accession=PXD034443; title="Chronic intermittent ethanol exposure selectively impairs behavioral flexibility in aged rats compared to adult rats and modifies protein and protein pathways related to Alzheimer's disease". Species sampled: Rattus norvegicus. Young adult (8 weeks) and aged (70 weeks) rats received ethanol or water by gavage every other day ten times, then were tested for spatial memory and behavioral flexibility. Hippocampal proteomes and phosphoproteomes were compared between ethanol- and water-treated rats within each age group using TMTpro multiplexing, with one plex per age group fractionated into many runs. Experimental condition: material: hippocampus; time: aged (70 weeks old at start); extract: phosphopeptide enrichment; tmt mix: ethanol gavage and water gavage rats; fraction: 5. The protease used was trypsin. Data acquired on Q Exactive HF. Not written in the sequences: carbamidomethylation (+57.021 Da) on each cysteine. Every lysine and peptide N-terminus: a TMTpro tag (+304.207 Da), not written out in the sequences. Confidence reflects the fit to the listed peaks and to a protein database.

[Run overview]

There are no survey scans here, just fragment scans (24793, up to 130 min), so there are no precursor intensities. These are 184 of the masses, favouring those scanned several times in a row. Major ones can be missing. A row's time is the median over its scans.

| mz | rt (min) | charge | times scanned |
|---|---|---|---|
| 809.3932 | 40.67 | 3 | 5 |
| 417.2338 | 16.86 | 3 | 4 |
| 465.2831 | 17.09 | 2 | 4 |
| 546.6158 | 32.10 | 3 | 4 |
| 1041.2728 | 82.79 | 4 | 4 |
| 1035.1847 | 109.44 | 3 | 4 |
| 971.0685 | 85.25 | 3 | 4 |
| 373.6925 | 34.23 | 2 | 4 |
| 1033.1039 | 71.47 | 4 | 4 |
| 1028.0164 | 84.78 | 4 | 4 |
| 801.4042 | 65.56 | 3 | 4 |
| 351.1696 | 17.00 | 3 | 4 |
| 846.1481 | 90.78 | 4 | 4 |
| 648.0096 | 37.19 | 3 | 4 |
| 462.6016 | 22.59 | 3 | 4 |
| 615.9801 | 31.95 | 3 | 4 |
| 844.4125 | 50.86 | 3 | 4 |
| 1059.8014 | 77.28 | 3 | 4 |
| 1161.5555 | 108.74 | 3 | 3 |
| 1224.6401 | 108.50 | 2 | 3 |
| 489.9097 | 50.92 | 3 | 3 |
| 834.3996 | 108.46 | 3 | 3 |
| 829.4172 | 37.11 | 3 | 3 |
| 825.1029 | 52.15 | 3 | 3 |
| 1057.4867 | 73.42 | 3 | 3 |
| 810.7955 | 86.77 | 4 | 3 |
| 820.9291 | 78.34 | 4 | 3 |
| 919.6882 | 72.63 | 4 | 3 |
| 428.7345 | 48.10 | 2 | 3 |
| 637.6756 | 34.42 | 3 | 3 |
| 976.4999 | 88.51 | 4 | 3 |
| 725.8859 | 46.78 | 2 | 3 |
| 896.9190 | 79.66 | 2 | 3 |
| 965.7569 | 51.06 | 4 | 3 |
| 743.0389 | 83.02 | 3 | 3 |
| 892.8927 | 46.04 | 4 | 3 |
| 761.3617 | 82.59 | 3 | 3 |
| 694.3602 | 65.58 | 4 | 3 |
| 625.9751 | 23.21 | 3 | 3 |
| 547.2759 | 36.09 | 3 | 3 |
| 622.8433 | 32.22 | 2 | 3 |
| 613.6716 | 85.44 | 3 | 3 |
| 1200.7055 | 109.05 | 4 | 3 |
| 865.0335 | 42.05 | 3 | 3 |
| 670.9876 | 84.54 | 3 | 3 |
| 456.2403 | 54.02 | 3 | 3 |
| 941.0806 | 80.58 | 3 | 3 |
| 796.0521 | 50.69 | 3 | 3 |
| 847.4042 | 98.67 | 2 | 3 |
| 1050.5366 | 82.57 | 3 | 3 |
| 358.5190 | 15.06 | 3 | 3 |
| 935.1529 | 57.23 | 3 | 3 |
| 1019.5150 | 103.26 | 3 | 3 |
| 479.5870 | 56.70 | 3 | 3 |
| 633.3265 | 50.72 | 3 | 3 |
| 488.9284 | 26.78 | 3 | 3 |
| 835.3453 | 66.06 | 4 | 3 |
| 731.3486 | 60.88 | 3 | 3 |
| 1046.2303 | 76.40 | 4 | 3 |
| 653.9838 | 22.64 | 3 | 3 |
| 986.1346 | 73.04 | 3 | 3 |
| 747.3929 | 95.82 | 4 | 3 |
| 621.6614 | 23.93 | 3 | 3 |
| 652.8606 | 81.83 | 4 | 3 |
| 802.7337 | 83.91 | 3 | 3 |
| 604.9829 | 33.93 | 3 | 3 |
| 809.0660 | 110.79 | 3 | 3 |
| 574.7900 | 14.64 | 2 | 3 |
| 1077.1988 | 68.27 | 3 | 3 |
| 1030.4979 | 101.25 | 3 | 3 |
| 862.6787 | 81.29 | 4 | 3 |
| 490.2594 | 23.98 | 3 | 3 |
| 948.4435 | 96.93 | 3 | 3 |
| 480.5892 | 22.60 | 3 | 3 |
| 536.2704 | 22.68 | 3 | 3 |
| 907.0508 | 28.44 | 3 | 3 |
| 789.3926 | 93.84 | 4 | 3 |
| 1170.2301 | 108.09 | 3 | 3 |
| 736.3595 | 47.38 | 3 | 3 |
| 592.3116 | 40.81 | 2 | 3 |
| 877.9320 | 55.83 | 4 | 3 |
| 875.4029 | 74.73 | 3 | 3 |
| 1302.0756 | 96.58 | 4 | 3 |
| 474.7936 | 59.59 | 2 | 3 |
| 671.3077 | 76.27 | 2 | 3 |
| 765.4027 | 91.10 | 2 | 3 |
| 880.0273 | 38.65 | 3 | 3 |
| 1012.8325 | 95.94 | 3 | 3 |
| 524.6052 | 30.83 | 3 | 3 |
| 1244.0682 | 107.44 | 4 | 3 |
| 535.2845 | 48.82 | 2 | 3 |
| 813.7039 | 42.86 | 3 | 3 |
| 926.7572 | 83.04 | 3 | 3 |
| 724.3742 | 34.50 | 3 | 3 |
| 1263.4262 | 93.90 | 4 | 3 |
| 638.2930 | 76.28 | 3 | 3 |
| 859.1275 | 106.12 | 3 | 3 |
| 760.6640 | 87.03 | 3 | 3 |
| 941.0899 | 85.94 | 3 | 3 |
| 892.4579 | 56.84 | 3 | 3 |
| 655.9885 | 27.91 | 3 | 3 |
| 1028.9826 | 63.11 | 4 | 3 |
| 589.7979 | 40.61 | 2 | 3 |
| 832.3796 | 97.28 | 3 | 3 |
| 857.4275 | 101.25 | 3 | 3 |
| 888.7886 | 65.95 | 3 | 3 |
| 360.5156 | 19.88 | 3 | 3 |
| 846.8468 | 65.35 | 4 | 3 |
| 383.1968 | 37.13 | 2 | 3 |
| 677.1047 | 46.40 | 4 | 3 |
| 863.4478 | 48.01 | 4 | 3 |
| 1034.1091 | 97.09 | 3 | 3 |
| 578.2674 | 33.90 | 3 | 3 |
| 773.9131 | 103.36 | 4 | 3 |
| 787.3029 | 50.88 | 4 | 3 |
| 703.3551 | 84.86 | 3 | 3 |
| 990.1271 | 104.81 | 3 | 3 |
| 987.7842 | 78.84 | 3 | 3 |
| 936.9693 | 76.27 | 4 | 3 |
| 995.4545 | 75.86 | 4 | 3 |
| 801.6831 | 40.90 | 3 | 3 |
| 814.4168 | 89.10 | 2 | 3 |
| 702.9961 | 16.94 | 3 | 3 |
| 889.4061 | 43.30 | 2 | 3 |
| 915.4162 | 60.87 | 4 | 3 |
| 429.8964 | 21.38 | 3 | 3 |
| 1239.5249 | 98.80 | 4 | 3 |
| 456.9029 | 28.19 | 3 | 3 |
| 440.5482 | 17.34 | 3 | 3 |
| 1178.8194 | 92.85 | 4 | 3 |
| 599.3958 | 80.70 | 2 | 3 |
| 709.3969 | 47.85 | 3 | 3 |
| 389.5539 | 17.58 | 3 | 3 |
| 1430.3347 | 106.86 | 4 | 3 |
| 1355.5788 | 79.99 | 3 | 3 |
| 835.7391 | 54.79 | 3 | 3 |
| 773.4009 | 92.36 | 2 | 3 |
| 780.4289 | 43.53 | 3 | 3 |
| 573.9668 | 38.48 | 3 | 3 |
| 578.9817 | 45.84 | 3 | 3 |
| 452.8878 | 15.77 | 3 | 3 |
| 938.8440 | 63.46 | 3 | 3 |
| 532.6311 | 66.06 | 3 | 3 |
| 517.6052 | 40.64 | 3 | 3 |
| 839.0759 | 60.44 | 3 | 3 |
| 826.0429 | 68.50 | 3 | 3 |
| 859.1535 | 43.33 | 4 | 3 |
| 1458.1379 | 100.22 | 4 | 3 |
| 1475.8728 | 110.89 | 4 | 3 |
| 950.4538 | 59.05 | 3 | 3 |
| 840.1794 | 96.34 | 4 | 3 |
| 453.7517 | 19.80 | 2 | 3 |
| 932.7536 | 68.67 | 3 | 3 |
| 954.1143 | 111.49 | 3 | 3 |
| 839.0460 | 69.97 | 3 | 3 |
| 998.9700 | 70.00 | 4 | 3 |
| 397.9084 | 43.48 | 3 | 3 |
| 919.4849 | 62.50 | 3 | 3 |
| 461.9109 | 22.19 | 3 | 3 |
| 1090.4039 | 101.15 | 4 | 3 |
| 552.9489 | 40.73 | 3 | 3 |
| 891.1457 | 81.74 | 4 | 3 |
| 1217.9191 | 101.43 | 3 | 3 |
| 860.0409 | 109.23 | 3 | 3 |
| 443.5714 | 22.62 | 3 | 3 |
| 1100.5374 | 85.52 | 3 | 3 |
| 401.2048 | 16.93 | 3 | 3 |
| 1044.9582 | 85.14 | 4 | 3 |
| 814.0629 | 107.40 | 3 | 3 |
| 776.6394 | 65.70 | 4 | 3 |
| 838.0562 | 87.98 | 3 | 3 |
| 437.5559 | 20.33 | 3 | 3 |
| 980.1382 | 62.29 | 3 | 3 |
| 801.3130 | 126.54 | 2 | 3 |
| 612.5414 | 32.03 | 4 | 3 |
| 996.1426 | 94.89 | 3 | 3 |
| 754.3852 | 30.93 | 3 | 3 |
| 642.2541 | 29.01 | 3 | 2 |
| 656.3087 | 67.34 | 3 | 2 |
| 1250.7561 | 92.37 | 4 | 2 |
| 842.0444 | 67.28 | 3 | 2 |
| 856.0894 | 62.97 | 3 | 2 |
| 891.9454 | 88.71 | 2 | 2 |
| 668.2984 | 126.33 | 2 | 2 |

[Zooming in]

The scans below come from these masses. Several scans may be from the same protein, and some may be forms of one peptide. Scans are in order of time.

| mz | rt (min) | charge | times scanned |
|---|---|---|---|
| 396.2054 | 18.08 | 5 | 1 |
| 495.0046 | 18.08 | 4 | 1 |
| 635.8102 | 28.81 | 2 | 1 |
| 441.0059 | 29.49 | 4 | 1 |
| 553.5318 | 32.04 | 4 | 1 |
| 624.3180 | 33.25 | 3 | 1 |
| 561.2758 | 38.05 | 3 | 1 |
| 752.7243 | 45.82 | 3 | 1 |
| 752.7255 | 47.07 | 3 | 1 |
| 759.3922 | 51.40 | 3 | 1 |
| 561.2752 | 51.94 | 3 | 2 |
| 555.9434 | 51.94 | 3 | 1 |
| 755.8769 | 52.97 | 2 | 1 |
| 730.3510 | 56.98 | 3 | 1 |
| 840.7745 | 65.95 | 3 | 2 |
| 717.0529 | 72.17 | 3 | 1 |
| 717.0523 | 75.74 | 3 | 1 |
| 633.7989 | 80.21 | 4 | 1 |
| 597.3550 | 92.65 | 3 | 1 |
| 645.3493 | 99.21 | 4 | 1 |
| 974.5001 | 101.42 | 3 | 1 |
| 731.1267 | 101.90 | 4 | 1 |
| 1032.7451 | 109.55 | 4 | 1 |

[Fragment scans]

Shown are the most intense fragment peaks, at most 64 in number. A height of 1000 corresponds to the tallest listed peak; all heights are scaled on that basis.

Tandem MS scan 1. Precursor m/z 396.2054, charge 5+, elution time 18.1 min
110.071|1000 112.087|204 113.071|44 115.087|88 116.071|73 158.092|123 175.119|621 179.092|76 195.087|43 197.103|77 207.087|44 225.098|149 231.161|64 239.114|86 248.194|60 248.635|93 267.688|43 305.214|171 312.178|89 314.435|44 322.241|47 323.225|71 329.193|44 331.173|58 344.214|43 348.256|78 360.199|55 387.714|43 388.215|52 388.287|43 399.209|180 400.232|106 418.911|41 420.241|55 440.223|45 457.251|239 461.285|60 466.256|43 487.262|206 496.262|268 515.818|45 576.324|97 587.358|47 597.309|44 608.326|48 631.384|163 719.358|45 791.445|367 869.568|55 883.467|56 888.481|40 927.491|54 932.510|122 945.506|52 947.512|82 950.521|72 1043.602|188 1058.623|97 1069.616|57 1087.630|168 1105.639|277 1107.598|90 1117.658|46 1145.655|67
Proposed sequence: DKS(+79.97)HSHTPSHR (confidence 80%) or DKSHS(+79.97)HTPSHR (confidence 15%)
From: Serine/arginine repetitive matrix 2 (Srrm2, A0A8I6A2Y2)
Peak annotations for the first candidate: imm H = 110.071; imm R-NH3 = 112.087; y1-NH3 = 158.092; y1 = 175.119; y4^2 = 248.635; whole tag = 305.214; y2 = 312.178; y3 = 399.209; b1 = 420.241; b3-H3PO4^2 = 461.285; y4 = 496.262; y5 = 597.309; b4-H3PO4 = 1058.623; b5-H3PO4 = 1145.655

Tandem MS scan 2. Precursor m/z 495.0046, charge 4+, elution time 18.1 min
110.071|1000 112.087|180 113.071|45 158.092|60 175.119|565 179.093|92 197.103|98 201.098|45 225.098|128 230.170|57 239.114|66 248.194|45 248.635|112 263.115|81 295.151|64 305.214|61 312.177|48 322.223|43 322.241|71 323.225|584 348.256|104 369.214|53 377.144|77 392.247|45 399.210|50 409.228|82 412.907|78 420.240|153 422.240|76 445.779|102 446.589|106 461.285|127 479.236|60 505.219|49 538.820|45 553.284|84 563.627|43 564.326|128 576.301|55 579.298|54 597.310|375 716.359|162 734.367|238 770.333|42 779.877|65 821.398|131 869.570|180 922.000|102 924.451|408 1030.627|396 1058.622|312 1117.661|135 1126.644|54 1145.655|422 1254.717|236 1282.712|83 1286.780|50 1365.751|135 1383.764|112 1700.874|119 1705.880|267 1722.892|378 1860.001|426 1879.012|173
Proposed sequence: DKS(+79.97)HSHTPSHR (confidence 99%)
From: Serine/arginine repetitive matrix 2 (Srrm2, A0A8I6A2Y2)
Peak annotations: imm H = 110.071; imm R-NH3 = 112.087; y1-NH3 = 158.092; y1 = 175.119; int(HS-CO) = 197.103; int(HS) = 225.098; int(HT) = 239.114; y4^2 = 248.635; y2-NH3 = 295.151; whole tag = 305.214; y2 = 312.177; a1 = 392.247; y3 = 399.210; b1 = 420.240; b3-H3PO4^2 = 461.285; y4-NH3 = 479.236; y5-H2O = 579.298; y5 = 597.310; y6-H2O = 716.359; y6 = 734.367; y7 = 821.398; b4-H3PO4 = 1058.622; b5-H3PO4 = 1145.655; b6-H3PO4 = 1282.712; b7-H3PO4 = 1383.764

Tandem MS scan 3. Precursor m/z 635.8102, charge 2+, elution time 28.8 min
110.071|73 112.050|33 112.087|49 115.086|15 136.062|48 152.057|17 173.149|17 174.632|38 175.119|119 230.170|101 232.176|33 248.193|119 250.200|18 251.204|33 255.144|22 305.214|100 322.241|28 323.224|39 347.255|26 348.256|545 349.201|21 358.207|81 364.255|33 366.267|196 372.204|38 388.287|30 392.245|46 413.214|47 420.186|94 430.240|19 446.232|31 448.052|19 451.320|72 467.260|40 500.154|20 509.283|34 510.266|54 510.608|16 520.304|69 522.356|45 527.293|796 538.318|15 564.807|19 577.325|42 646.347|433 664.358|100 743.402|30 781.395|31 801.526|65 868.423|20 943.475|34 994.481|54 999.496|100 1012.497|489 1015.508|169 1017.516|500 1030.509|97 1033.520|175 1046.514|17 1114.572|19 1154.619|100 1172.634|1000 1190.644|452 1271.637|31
Proposed sequence: SGAGS(+79.97)PPGTR (confidence 99%)
From: Serine/arginine repetitive matrix 2 (Srrm2, A0A8I6A2Y2)
Peak annotations: imm R-NH3 = 112.087; y1 = 175.119; y5-H2O^2 = 255.144; whole tag = 305.214; a1 = 364.255; b1 = 392.245; y4-NH3 = 413.214; y4 = 430.240; y5-H2O = 509.283; y5-NH3 = 510.266; b3 = 520.304; y5 = 527.293; b4 = 577.325; b5-H3PO4 = 646.347; b6-H3PO4 = 743.402; y9-H3PO4 = 781.395

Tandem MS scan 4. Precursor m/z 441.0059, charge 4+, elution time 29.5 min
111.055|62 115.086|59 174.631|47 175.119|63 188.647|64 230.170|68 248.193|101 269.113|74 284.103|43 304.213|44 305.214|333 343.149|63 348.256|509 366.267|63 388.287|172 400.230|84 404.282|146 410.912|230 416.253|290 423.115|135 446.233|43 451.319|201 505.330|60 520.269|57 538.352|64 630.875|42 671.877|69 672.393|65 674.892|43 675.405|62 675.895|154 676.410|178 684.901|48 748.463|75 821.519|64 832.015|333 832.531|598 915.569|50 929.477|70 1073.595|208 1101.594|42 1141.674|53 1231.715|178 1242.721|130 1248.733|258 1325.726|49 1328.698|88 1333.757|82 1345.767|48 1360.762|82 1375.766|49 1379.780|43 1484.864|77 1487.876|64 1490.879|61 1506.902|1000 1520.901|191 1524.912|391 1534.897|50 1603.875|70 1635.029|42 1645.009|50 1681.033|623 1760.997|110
Proposed sequence: VTSRT(+79.97)PQRK (confidence 98%)
From: Serine/arginine repetitive matrix 2 (Srrm2, A0A8I6A2Y2)
Peak annotations: y2^2 = 304.213; whole tag = 305.214; b1 = 404.282; b5-H3PO4^2 = 416.253; y1 = 451.319; b2 = 505.330; b4 = 748.463; y4 = 832.531; y5-H3PO4 = 915.569; b5 = 929.477; precursor = 1760.997

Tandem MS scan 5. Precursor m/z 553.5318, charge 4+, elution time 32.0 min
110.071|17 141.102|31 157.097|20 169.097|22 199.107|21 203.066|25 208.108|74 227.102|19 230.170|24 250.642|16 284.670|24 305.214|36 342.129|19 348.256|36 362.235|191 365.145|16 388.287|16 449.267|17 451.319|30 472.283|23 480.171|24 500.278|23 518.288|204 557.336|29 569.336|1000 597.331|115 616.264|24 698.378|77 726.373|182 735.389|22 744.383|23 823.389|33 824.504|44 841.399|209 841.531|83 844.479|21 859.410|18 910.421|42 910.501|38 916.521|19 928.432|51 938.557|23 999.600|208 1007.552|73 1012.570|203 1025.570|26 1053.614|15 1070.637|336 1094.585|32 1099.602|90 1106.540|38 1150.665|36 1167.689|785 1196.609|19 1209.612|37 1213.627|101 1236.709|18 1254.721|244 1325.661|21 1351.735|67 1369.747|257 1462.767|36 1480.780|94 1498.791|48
Proposed sequence: GSS(+79.97)PEDSPAGTPHRK (confidence 98%)
From: APC regulator of WNT signaling pathway 2 (Apc2, A0ABK0LAD0)
Peak annotations: imm H = 110.071; int(PA-CO) = 141.102; int(PA) = 169.097; int(TP) = 199.107; int(DS) = 203.066; int(PE) = 227.102; whole tag = 305.214; int(PED) = 342.129; b1 = 362.235; b2 = 449.267; y1 = 451.319; b3-H3PO4 = 518.288; b3 = 616.264; b5-H3PO4 = 744.383; y4-NH3 = 824.504; y4 = 841.531; b6-H3PO4 = 859.410; y6 = 999.600; y7-NH3 = 1053.614; y7 = 1070.637; y8-NH3 = 1150.665; y8 = 1167.689; y9-H2O = 1236.709; y9 = 1254.721; y10-H2O = 1351.735; y10 = 1369.747; y11-H2O = 1480.780; y11 = 1498.791

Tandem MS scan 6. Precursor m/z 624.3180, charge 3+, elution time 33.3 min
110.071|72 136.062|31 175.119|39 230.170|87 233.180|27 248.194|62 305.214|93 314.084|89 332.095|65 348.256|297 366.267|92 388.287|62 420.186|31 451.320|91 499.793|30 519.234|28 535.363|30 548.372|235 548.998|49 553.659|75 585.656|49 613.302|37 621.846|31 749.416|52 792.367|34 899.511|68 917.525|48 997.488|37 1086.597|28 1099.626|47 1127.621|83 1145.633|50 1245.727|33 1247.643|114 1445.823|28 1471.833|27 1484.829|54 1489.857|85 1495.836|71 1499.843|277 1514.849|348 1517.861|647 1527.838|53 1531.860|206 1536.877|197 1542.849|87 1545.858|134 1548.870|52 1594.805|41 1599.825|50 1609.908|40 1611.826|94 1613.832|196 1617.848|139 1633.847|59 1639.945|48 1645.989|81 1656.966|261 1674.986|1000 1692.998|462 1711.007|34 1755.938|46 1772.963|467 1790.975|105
Proposed sequence: RGSRS(+79.97)S(+79.97)VEPK (confidence 45%) or RGS(+79.97)RS(+79.97)SVEPK (confidence 20%) or RGS(+79.97)RSS(+79.97)VEPK (confidence 20%)
From: Serine/arginine repetitive matrix 2 (Srrm2, A0A8I6A2Y2)
Peak annotations for the first candidate: whole tag = 305.214; y1 = 451.320; y2 = 548.372; b8-H3PO4^2 = 613.302; b6-H3PO4 = 997.488

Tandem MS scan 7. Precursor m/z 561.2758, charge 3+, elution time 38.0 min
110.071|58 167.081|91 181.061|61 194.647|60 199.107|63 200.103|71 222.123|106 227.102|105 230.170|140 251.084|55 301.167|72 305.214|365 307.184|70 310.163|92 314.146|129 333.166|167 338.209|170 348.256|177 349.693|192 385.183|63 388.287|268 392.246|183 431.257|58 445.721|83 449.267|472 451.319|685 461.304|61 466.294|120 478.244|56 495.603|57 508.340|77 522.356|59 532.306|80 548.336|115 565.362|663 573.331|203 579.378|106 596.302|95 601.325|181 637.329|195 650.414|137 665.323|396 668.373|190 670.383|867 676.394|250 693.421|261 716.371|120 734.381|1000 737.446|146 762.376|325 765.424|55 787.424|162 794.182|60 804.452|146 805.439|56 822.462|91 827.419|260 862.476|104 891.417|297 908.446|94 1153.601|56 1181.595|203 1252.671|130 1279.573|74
Proposed sequence: SGM(+15.99)S(+79.97)PEQNK (confidence 99%)
From: Serine/arginine repetitive matrix 2 (Srrm2, A0A8I6A2Y2)
Peak annotations: whole tag = 305.214; b1 = 392.246; b2-H2O = 431.257; b2 = 449.267; y1 = 451.319; b3-CH4SO = 532.306; y2-NH3 = 548.336; y2 = 565.362; b3 = 596.302; b4-H3PO4 = 665.323; y3-NH3 = 676.394; y3 = 693.421; b5-H3PO4 = 762.376; y4-H2O = 804.452; y4-NH3 = 805.439; y4 = 822.462; b6-H3PO4 = 891.417

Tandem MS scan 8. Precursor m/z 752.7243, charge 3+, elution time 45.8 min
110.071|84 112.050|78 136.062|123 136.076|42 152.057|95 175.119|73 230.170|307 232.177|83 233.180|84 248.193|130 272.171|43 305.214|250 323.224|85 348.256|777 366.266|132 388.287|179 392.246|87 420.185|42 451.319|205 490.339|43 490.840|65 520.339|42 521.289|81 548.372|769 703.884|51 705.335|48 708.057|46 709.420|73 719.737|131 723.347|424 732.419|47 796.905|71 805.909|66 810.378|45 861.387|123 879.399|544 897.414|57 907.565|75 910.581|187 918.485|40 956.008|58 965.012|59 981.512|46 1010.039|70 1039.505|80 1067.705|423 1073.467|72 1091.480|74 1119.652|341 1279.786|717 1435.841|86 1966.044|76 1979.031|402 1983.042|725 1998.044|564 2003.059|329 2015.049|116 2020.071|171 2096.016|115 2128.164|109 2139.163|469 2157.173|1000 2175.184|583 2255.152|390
Proposed sequence: SESDSS(+79.97)PDSKPK (confidence 99%)
From: Serine/arginine repetitive matrix 2 (Srrm2, A0A8I6A2Y2)
Peak annotations: whole tag = 305.214; b1 = 392.246; y1 = 451.319; y3^2 = 490.840; b2 = 521.289; y2 = 548.372; b4-H2O = 705.335; b4 = 723.347; int(PDSK) = 732.419; b10-H3PO4^2 = 805.909; b5 = 810.378; b6-H3PO4 = 879.399; y4 = 1067.705; b8-H3PO4 = 1091.480; y6 = 1279.786; y8-H3PO4 = 1435.841

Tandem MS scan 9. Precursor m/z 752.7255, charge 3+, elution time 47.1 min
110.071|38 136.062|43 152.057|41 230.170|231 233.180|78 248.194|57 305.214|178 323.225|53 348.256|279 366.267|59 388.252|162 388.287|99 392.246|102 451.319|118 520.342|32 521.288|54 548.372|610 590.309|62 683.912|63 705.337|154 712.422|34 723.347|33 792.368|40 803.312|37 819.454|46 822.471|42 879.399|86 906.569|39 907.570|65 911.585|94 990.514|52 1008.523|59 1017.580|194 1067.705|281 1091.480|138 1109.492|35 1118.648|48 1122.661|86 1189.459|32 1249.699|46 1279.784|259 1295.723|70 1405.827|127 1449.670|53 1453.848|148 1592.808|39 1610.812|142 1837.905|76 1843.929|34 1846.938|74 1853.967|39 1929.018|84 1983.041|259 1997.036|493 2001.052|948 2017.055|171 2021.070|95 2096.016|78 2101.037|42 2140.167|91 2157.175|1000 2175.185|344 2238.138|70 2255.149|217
The same precursor as scan 8. A modification may sit on another residue here, which would move the fragments between the two sites. Shared peaks include that scan's b1, b2, y1, y2, y4 and y6.
Proposed sequence: SES(+79.97)DSSPDSKPK (confidence 85%) or SESDS(+79.97)SPDSKPK (confidence 10%)
From: Serine/arginine repetitive matrix 2 (Srrm2, A0A8I6A2Y2)
Peak annotations for the first candidate: whole tag = 305.214; b1 = 392.246; y1 = 451.319; b2 = 521.288; y2 = 548.372; b3-H3PO4 = 590.309; y7^2 = 683.912; b4-H3PO4 = 705.337; b5-H3PO4 = 792.368; b4 = 803.312; y10-H3PO4^2 = 819.454; b6-H3PO4 = 879.399; y4 = 1067.705; b8-H3PO4 = 1091.480; b8 = 1189.459; y6 = 1279.784; y8 = 1453.848; b10-H3PO4 = 1610.812

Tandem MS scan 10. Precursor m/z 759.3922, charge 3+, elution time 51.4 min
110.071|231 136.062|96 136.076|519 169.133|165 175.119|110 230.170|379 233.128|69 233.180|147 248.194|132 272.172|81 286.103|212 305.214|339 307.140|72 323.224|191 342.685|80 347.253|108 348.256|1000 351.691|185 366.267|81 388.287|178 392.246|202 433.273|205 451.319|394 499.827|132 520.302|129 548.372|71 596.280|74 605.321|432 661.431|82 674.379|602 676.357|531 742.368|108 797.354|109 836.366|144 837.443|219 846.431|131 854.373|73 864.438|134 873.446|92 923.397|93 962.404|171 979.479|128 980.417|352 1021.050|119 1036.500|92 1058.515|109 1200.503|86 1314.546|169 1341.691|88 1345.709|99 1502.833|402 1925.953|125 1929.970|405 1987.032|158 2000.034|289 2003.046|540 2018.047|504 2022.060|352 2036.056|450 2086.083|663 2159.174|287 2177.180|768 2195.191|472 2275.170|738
Proposed sequence: QSSS(+79.97)PYEDKDK (confidence 60%) or QSS(+79.97)SPYEDKDK (confidence 35%)
From: Serine/arginine repetitive matrix 2 (Srrm2, A0A8I6A2Y2)
Peak annotations for the first candidate: imm Y = 136.076; whole tag = 305.214; b1 = 433.273; y1 = 451.319; y3^2 = 499.827; b2 = 520.302; b4-H3PO4 = 676.357; b10-H3PO4^2 = 864.438; y7 = 1502.833

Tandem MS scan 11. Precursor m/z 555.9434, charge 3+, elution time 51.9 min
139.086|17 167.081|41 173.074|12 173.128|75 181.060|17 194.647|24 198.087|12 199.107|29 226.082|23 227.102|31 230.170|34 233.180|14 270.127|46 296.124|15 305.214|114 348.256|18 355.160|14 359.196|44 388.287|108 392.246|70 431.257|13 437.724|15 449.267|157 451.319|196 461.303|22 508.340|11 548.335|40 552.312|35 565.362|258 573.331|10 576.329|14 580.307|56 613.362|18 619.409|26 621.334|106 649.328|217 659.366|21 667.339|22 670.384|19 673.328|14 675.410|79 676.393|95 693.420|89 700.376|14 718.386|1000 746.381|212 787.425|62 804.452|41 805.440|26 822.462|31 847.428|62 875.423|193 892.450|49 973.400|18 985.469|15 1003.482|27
Compared with scan 7, the neutral mass is about 16.00 Da lighter. The peaks in common include scan 7's b1, b2, y1, y2, y3 and y4. Shifted by that mass: scan 7's b3 to 580.307.
Proposed sequence: SGMS(+79.97)PEQNK (confidence 99%)
From: Serine/arginine repetitive matrix 2 (Srrm2, A0A8I6A2Y2)
Peak annotations: int(PE-CO) = 199.107; int(PE) = 227.102; whole tag = 305.214; int(PEQ) = 355.160; b1 = 392.246; b2-H2O = 431.257; b2 = 449.267; y1 = 451.319; y2-NH3 = 548.335; a3 = 552.312; y2 = 565.362; b3 = 580.307; b4-H3PO4 = 649.328; y3-H2O = 675.410; y3-NH3 = 676.393; y3 = 693.420; b5-H3PO4 = 746.381; y4-H2O = 804.452; y4-NH3 = 805.440; y4 = 822.462; b6-H3PO4 = 875.423; b6 = 973.400; b7-H3PO4 = 1003.482

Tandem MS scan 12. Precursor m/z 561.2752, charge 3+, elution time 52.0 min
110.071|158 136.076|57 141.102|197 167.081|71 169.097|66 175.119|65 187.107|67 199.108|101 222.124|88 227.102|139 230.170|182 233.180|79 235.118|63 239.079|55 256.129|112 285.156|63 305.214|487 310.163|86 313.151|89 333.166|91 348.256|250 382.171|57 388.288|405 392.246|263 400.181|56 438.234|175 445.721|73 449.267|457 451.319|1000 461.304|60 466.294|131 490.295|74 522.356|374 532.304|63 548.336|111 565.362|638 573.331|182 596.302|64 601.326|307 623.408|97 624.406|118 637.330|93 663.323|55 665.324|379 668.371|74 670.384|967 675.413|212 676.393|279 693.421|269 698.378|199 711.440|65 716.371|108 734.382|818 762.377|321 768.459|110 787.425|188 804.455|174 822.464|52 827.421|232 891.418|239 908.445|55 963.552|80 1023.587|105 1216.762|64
Same precursor as scan 7, but 14 min later. The peaks in common include that scan's b1, b2, b3, y1, y2, y3 and y4.
Proposed sequence: SGM(+15.99)S(+79.97)PEQNK (confidence 99%)
From: Serine/arginine repetitive matrix 2 (Srrm2, A0A8I6A2Y2)
Peak annotations: whole tag = 305.214; b1 = 392.246; b2 = 449.267; y1 = 451.319; b3-CH4SO = 532.304; y2-NH3 = 548.336; y2 = 565.362; b3 = 596.302; b4-H3PO4 = 665.324; y3-H2O = 675.413; y3-NH3 = 676.393; y3 = 693.421; b5-H3PO4 = 762.377; y4-H2O = 804.455; y4 = 822.464; b6-H3PO4 = 891.418

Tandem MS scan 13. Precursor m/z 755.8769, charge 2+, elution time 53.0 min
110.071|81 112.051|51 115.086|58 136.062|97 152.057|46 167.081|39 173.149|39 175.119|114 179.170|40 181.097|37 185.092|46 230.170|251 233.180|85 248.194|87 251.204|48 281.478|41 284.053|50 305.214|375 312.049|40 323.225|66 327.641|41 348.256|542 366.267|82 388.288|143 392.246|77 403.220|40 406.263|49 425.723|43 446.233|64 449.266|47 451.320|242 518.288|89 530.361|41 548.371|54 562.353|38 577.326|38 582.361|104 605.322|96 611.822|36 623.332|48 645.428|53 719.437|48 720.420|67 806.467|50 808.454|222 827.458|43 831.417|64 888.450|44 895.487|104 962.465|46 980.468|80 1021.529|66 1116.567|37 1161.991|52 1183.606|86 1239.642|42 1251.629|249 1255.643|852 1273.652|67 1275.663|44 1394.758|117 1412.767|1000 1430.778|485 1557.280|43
Proposed sequence: SGS(+79.97)SPEMK (confidence 90%) or SGSS(+79.97)PEMK (confidence 5%)
From: Serine/arginine repetitive matrix 2 (Srrm2, A0A8I6A2Y2)
Peak annotations for the first candidate: whole tag = 305.214; b1 = 392.246; b2 = 449.266; y1 = 451.320; b3-H3PO4 = 518.288; y2 = 582.361; b4-H3PO4 = 605.322; y4 = 808.454; b6-H3PO4 = 831.417; y5 = 895.487; b7-H3PO4 = 962.465; y7-H3PO4 = 1021.529

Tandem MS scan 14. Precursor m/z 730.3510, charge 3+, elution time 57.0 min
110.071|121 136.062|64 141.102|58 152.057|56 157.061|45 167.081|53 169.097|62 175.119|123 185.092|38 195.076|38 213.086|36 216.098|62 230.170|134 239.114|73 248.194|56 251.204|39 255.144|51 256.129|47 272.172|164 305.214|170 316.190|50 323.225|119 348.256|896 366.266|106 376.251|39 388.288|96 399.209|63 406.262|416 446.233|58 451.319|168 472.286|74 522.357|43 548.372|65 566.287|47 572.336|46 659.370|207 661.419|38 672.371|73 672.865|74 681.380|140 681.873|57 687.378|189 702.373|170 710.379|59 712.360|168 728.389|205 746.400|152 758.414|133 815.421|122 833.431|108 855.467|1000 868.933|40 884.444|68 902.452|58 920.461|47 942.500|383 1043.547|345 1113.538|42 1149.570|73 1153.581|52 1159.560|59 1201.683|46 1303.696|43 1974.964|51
Proposed sequence: TPS(+79.97)SSSSQTSPASQSLPR (confidence 45%) or TPSS(+79.97)SSSQTSPASQSLPR (confidence 20%) or TPSSS(+79.97)SSQTSPASQSLPR (confidence 15%) or TPSSSS(+79.97)SQTSPASQSLPR (confidence 10%)
From: APC regulator of WNT signaling pathway 2 (Apc2, A0ABK0LAD0)
Peak annotations for the first candidate: int(PA-CO) = 141.102; int(SP-H2O) = 167.081; int(PA) = 169.097; y1 = 175.119; int(SP) = 185.092; int(SQ) = 216.098; y2-NH3 = 255.144; int(SPA) = 256.129; y2 = 272.172; whole tag = 305.214; b1 = 406.262; y4 = 472.286; b3-H3PO4 = 572.336; b4-H3PO4 = 659.370; y6 = 687.378; b5-H3PO4 = 746.400; y7 = 758.414; b6-H3PO4 = 833.431; y8 = 855.467; b7-H3PO4 = 920.461; y9 = 942.500; y10 = 1043.547; b9-H3PO4 = 1149.570

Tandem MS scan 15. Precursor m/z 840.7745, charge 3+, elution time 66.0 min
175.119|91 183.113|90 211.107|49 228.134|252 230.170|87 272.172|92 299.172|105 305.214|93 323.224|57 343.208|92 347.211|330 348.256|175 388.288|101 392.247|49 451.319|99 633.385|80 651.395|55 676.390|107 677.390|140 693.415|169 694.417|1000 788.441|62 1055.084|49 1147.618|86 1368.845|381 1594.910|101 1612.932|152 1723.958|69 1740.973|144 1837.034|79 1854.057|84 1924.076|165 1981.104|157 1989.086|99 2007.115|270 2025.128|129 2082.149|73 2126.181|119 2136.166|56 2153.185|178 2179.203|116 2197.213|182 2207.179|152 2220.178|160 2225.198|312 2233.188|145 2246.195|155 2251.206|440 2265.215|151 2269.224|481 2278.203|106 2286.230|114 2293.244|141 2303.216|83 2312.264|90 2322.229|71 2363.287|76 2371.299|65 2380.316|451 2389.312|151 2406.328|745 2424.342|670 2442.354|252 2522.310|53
Proposed sequence: unassigned

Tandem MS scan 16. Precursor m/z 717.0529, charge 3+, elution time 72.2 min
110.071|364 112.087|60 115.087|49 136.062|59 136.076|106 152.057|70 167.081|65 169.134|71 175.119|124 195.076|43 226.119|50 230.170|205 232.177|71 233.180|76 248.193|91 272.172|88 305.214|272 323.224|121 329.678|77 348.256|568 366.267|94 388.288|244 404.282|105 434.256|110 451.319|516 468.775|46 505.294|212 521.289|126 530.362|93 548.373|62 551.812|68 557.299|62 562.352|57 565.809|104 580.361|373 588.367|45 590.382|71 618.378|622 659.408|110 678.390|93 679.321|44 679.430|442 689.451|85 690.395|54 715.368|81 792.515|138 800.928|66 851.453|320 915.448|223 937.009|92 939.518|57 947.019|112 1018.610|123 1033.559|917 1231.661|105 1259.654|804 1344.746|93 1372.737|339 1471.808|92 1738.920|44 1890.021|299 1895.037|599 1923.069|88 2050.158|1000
Proposed sequence: RSSSELS(+79.97)PEIVEK (confidence 99%)
From: Serine/arginine repetitive matrix 2 (Srrm2, A0A8I6A2Y2)
Peak annotations: imm R-NH3 = 112.087; whole tag = 305.214; y1 = 451.319; y2-H2O = 562.352; b8-H3PO4^2 = 565.809; y2 = 580.361; b9^2 = 679.321; y3 = 679.430; y4 = 792.515; b12-H3PO4^2 = 800.928; b5 = 851.453; y6 = 1018.610; b7-H3PO4 = 1033.559; b9-H3PO4 = 1259.654; b10-H3PO4 = 1372.737; b11-H3PO4 = 1471.808

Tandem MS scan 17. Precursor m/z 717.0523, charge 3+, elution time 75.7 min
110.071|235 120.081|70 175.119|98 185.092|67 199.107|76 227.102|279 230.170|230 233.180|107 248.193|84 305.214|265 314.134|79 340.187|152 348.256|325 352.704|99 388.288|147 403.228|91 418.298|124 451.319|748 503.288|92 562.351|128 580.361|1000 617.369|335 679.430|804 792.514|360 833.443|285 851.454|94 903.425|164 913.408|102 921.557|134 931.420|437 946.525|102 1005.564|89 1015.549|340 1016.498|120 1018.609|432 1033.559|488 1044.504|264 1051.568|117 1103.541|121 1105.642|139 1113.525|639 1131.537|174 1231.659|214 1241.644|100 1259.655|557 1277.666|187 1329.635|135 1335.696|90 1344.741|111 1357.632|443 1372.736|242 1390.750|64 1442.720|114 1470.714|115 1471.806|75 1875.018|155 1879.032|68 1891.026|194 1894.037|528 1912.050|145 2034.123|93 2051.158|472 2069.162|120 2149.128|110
The same precursor as scan 16, but 4 min later. A modification may sit on another residue here, which would move the fragments between the two sites. The peaks in common include that scan's y1, y2, y3, y4 and y6.
Proposed sequence: RSS(+79.97)SELSPEIVEK (confidence 60%) or RS(+79.97)SSELSPEIVEK (confidence 30%) or RSSS(+79.97)ELSPEIVEK (confidence 10%)
From: Serine/arginine repetitive matrix 2 (Srrm2, A0A8I6A2Y2)
Peak annotations for the first candidate: int(SP) = 185.092; int(PE-CO) = 199.107; int(PE) = 227.102; whole tag = 305.214; int(SPE) = 314.134; int(PEI) = 340.187; b4-H3PO4^2 = 352.704; y1 = 451.319; y2-H2O = 562.351; y2 = 580.361; b3-H3PO4 = 617.369; y3 = 679.430; y4 = 792.514; b5-H3PO4 = 833.443; a5 = 903.425; b5-H2O = 913.408; y5 = 921.557; b5 = 931.420; b6-H3PO4 = 946.525; y6 = 1018.609; b7-H3PO4 = 1033.559; b6 = 1044.504; a7 = 1103.541; y7 = 1105.642; b7-H2O = 1113.525; b7 = 1131.537; b9-H3PO4 = 1259.655; a9 = 1329.635; b9 = 1357.632; b10-H3PO4 = 1372.736; a10 = 1442.720; b10 = 1470.714; b11-H3PO4 = 1471.806; precursor = 2149.128

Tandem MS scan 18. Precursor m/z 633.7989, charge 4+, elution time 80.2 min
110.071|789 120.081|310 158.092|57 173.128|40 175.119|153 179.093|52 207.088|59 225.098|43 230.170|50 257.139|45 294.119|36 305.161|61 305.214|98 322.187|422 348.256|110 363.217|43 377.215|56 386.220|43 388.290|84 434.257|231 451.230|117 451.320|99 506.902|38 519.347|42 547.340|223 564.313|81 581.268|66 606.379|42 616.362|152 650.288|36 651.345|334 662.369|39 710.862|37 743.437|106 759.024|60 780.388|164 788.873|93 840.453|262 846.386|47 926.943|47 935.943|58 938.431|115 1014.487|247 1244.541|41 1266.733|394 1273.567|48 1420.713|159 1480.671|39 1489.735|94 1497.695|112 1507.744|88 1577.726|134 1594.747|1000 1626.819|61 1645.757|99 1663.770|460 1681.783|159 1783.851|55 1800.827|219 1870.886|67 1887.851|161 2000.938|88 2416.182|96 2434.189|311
Proposed sequence: ELSHS(+79.97)PPRDN(+0.98)SFESLEFR (confidence 90%)
From: Serine/arginine repetitive matrix 2 (Srrm2, A0A8I6A2Y2)
Peak annotations: imm H = 110.071; imm F = 120.081; y1-NH3 = 158.092; y1 = 175.119; int(SH-H2O) = 207.088; int(SH) = 225.098; y2-NH3 = 305.161; whole tag = 305.214; y2 = 322.187; b4-H2O^2 = 377.215; b4^2 = 386.220; b1 = 434.257; y3 = 451.230; b10^3 = 506.902; a2 = 519.347; b2 = 547.340; y4 = 564.313; int(PPRDN(+0.98)) = 581.268; a3 = 606.379; b3-H2O = 616.362; y5 = 651.345; b10-H3PO4^2 = 710.862; y6 = 780.388; y13-H2O^2 = 788.873; b5-H3PO4 = 840.453; b14-H3PO4^2 = 935.943; b5 = 938.431; y8 = 1014.487; y10 = 1244.541; b10-H3PO4 = 1420.713; y12-NH3 = 1480.671; y12 = 1497.695; b11-H3PO4 = 1507.744; y13-NH3 = 1577.726; y13 = 1594.747; y14-H3PO4 = 1663.770; b13-H3PO4 = 1783.851; y15-H3PO4 = 1800.827; b14-H3PO4 = 1870.886; y16-H3PO4 = 1887.851; y17-H3PO4 = 2000.938

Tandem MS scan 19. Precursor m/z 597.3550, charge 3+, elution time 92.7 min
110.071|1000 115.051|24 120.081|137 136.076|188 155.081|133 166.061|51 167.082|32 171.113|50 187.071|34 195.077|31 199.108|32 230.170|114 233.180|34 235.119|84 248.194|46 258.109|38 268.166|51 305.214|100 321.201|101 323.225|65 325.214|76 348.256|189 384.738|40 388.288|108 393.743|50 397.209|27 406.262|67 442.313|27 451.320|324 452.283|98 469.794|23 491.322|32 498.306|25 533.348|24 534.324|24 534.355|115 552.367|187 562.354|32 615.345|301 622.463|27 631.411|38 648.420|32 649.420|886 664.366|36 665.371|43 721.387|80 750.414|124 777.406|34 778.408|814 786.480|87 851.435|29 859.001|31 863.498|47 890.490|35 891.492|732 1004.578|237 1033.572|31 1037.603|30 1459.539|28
Proposed sequence: FYYLIHPTK (confidence 99%)
From: Hyaluronan and proteoglycan link protein 1 (Hapln1, P03994)
Peak annotations: imm H = 110.071; imm F = 120.081; imm Y = 136.076; int(PT-CO) = 171.113; int(PT) = 199.108; int(HP) = 235.119; whole tag = 305.214; y3^2 = 325.214; y4-H2O^2 = 384.738; y4^2 = 393.743; y1 = 451.320; b1 = 452.283; y2-H2O = 534.355; y2 = 552.367; b2 = 615.345; y3-H2O = 631.411; y3 = 649.420; a3 = 750.414; b3 = 778.408; y4 = 786.480; a4 = 863.498; b4 = 891.492; b5 = 1004.578

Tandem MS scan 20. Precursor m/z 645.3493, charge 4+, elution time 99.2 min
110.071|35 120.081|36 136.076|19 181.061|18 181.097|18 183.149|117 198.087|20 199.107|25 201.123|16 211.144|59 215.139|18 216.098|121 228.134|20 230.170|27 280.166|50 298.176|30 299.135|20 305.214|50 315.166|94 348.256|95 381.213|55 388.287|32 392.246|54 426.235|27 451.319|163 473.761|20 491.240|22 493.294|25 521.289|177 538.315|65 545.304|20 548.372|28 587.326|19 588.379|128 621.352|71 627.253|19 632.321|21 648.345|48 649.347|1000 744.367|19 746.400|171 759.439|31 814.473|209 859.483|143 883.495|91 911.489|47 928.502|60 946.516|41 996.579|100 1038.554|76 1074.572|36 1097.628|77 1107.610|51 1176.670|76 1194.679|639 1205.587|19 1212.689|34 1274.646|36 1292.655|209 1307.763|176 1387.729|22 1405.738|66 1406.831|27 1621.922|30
Proposed sequence: SEQPLSQVLPTLS(+79.97)PEHK (confidence 99%)
From: Serine/arginine repetitive matrix 2 (Srrm2, A0A8I6A2Y2)
Peak annotations: imm H = 110.071; int(PT-H2O) = 181.097; int(PL-CO) = 183.149; int(SQ-H2O) = 198.087; int(PT) = 199.107; int(LS) = 201.123; int(PL) = 211.144; int(TL) = 215.139; int(SQ) = 216.098; int(QV) = 228.134; int(PLS-H2O) = 280.166; int(PLS) = 298.176; whole tag = 305.214; int(SQV) = 315.166; b1 = 392.246; int(QPLS) = 426.235; y1 = 451.319; y5^2 = 491.240; a2 = 493.294; b2 = 521.289; y2 = 588.379; a3 = 621.352; b3-NH3 = 632.321; b3 = 649.347; b4 = 746.400; y4 = 814.473; b5 = 859.483; y5-H3PO4 = 883.495; b6-H2O = 928.502; b6 = 946.516; y6-H3PO4 = 996.579; b7 = 1074.572; y7-H3PO4 = 1097.628; y8-H3PO4 = 1194.679; y8-H2O = 1274.646; y8 = 1292.655; y9-H3PO4 = 1307.763; y9-H2O = 1387.729; y9 = 1405.738; y10-H3PO4 = 1406.831; y12-H3PO4 = 1621.922

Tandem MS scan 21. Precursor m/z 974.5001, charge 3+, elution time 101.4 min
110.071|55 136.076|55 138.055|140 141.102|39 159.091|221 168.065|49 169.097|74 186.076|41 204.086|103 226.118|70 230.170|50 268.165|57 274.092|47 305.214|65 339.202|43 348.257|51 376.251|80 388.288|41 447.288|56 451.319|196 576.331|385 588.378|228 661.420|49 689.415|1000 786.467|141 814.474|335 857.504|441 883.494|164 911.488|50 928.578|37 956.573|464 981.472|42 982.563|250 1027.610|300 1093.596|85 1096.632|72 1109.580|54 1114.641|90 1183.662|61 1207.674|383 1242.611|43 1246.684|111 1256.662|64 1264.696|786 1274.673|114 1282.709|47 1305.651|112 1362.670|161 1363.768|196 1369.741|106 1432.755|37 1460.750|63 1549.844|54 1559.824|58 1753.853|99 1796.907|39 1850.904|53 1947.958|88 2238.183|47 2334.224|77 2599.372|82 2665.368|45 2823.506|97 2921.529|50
Proposed sequence: AAEIPAVASCWVGPQVS(+79.97)PEHK (confidence 99%)
From: Serine/arginine repetitive matrix 2 (Srrm2, A0A8I6A2Y2)
Peak annotations: imm H = 110.071; int(PA-CO) = 141.102; imm W = 159.091; int(PA) = 169.097; int(PQ) = 226.118; int(PAV) = 268.165; whole tag = 305.214; int(PAVA) = 339.202; a1 = 348.257; b1 = 376.251; b2 = 447.288; y1 = 451.319; b3 = 576.331; y2 = 588.378; a4 = 661.420; b4 = 689.415; b5 = 786.467; y4 = 814.474; b6 = 857.504; y5-H3PO4 = 883.494; a7 = 928.578; b7 = 956.573; y5 = 981.472; y6-H3PO4 = 982.563; b8 = 1027.610; b9-H2O = 1096.632; b9 = 1114.641; y8-H3PO4 = 1207.674; a10 = 1246.684; b10-H2O = 1256.662; y9-H3PO4 = 1264.696; b10 = 1274.673; y8 = 1305.651; y9 = 1362.670; y10-H3PO4 = 1363.768; a11 = 1432.755; b11 = 1460.750; y11-H3PO4 = 1549.844; b12 = 1559.824; y13-H3PO4 = 1796.907

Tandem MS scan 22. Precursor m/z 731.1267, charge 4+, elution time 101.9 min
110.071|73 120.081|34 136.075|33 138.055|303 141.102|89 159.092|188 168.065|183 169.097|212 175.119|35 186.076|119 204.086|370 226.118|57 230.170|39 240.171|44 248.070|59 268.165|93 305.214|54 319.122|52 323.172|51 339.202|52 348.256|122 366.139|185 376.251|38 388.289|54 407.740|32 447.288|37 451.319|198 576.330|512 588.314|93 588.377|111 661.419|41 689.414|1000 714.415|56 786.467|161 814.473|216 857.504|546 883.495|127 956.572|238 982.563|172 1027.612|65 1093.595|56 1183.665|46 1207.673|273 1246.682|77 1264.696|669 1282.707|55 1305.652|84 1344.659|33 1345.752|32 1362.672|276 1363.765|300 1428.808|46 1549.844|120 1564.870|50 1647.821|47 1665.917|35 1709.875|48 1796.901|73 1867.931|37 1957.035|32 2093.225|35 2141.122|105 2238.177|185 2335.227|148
Same neutral mass as scan 21, in a different charge state and at about the same time. Shared peaks include scan 21's b6, b7, b8, y1, y2, y4, y8 and y9.
Proposed sequence: AAEIPAVASCWVGPQVS(+79.97)PEHK (confidence 99%)
From: Serine/arginine repetitive matrix 2 (Srrm2, A0A8I6A2Y2)
Peak annotations: imm H = 110.071; int(PA-CO) = 141.102; imm W = 159.092; int(PA) = 169.097; int(PQ) = 226.118; int(SC) = 248.070; int(PAV) = 268.165; whole tag = 305.214; int(PAVA) = 339.202; a1 = 348.256; b1 = 376.251; y4^2 = 407.740; b2 = 447.288; y1 = 451.319; b3 = 576.330; y2 = 588.377; a4 = 661.419; b4 = 689.414; b5 = 786.467; y4 = 814.473; b6 = 857.504; y5-H3PO4 = 883.495; b7 = 956.572; y6-H3PO4 = 982.563; b8 = 1027.612; y8-H3PO4 = 1207.673; y9-H3PO4 = 1264.696; y8 = 1305.652; y9-H2O = 1344.659; y9 = 1362.672; y10-H3PO4 = 1363.765; y11-H3PO4 = 1549.844; y11 = 1647.821; y12-H3PO4 = 1709.875; y13-H3PO4 = 1796.901; y14-H3PO4 = 1867.931

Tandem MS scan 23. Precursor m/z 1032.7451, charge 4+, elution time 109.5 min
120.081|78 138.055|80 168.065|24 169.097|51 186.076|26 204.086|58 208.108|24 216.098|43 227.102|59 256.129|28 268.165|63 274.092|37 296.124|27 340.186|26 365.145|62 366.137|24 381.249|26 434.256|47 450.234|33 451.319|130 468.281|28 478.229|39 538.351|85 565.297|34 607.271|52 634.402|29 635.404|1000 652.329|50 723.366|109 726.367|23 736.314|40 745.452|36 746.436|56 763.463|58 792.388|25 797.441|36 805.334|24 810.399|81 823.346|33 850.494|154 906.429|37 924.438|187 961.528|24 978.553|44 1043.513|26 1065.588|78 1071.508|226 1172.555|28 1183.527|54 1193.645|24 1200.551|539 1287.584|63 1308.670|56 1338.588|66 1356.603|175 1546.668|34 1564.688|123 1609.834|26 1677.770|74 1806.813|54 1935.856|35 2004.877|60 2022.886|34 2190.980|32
Proposed sequence: EMSASNFESS(+79.97)PEIEESPAVLSTLDQSQSQPSK (confidence 55%) or EMSASNFESSPEIEES(+79.97)PAVLSTLDQSQSQPSK (confidence 45%)
From: Serine/arginine repetitive matrix 2 (Srrm2, A0A8I6A2Y2)
Peak annotations for the first candidate: imm F = 120.081; int(PA) = 169.097; int(QS) = 216.098; int(PE) = 227.102; int(SPA) = 256.129; int(PAV) = 268.165; int(PEI) = 340.186; int(PAVL) = 381.249; b1 = 434.256; y1 = 451.319; int(PAVLS) = 468.281; y2 = 538.351; b2 = 565.297; y3 = 635.404; b3 = 652.329; b4 = 723.366; y4-H2O = 745.452; y4-NH3 = 746.436; y4 = 763.463; b5-H2O = 792.388; b5 = 810.399; y5 = 850.494; b6-H2O = 906.429; b6 = 924.438; y6-NH3 = 961.528; y6 = 978.553; a7 = 1043.513; y7 = 1065.588; b7 = 1071.508; a8 = 1172.555; b8-NH3 = 1183.527; y8 = 1193.645; b8 = 1200.551; b9 = 1287.584; y9 = 1308.670; b10-H3PO4 = 1356.603; y12 = 1609.834

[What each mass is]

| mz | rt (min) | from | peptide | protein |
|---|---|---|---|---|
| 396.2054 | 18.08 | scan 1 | DKS(+79.97)HSHTPSHR (site uncertain) | Srrm2 |
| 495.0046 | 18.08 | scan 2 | DKS(+79.97)HSHTPSHR | Srrm2 |
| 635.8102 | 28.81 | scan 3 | SGAGS(+79.97)PPGTR | Srrm2 |
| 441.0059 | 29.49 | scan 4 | VTSRT(+79.97)PQRK | Srrm2 |
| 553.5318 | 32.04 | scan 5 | GSS(+79.97)PEDSPAGTPHRK | Apc2 |
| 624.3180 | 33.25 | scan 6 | RGSRS(+79.97)S(+79.97)VEPK (site uncertain) | Srrm2 |
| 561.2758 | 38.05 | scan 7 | SGM(+15.99)S(+79.97)PEQNK | Srrm2 |
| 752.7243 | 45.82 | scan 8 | SESDSS(+79.97)PDSKPK | Srrm2 |
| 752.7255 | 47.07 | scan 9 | SES(+79.97)DSSPDSKPK (site uncertain) | Srrm2 |
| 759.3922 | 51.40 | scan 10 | QSSS(+79.97)PYEDKDK (site uncertain) | Srrm2 |
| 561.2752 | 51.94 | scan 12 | SGM(+15.99)S(+79.97)PEQNK | Srrm2 |
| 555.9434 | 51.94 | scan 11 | SGMS(+79.97)PEQNK | Srrm2 |
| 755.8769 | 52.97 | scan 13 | SGS(+79.97)SPEMK (site uncertain) | Srrm2 |
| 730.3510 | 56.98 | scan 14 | TPS(+79.97)SSSSQTSPASQSLPR (site uncertain) | Apc2 |
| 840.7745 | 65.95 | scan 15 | unassigned | - |
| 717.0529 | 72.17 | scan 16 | RSSSELS(+79.97)PEIVEK | Srrm2 |
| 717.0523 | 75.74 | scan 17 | RSS(+79.97)SELSPEIVEK (site uncertain) | Srrm2 |
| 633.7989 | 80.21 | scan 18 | ELSHS(+79.97)PPRDN(+0.98)SFESLEFR | Srrm2 |
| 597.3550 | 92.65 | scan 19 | FYYLIHPTK | Hapln1 |
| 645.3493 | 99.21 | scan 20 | SEQPLSQVLPTLS(+79.97)PEHK | Srrm2 |
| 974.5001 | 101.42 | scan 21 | AAEIPAVASCWVGPQVS(+79.97)PEHK | Srrm2 |
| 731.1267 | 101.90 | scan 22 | AAEIPAVASCWVGPQVS(+79.97)PEHK | Srrm2 |
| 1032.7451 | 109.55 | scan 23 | EMSASNFESS(+79.97)PEIEESPAVLSTLDQSQSQPSK (site uncertain) | Srrm2 |

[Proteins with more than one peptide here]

- Scans 1, 2, 3, 4, 6, 7, 8, 9, 10, 11, 12, 13, 16, 17, 18, 20, 21, 22 and 23: 13 peptides of Serine/arginine repetitive matrix 2 (Srrm2, A0A8I6A2Y2). These scans cover residues 329-339, 467-477, 914-922, 1096-1104, 1177-1186, 1206-1293, 1339-1351, 1516-1527, 1557-1564 and 1629-1638 of its 2707 residues.
- Scans 5 and 14: 2 peptides of APC regulator of WNT signaling pathway 2 (Apc2, A0ABK0LAD0). These scans cover residues 1956-1973 and 2255-2269 of its 2388 residues.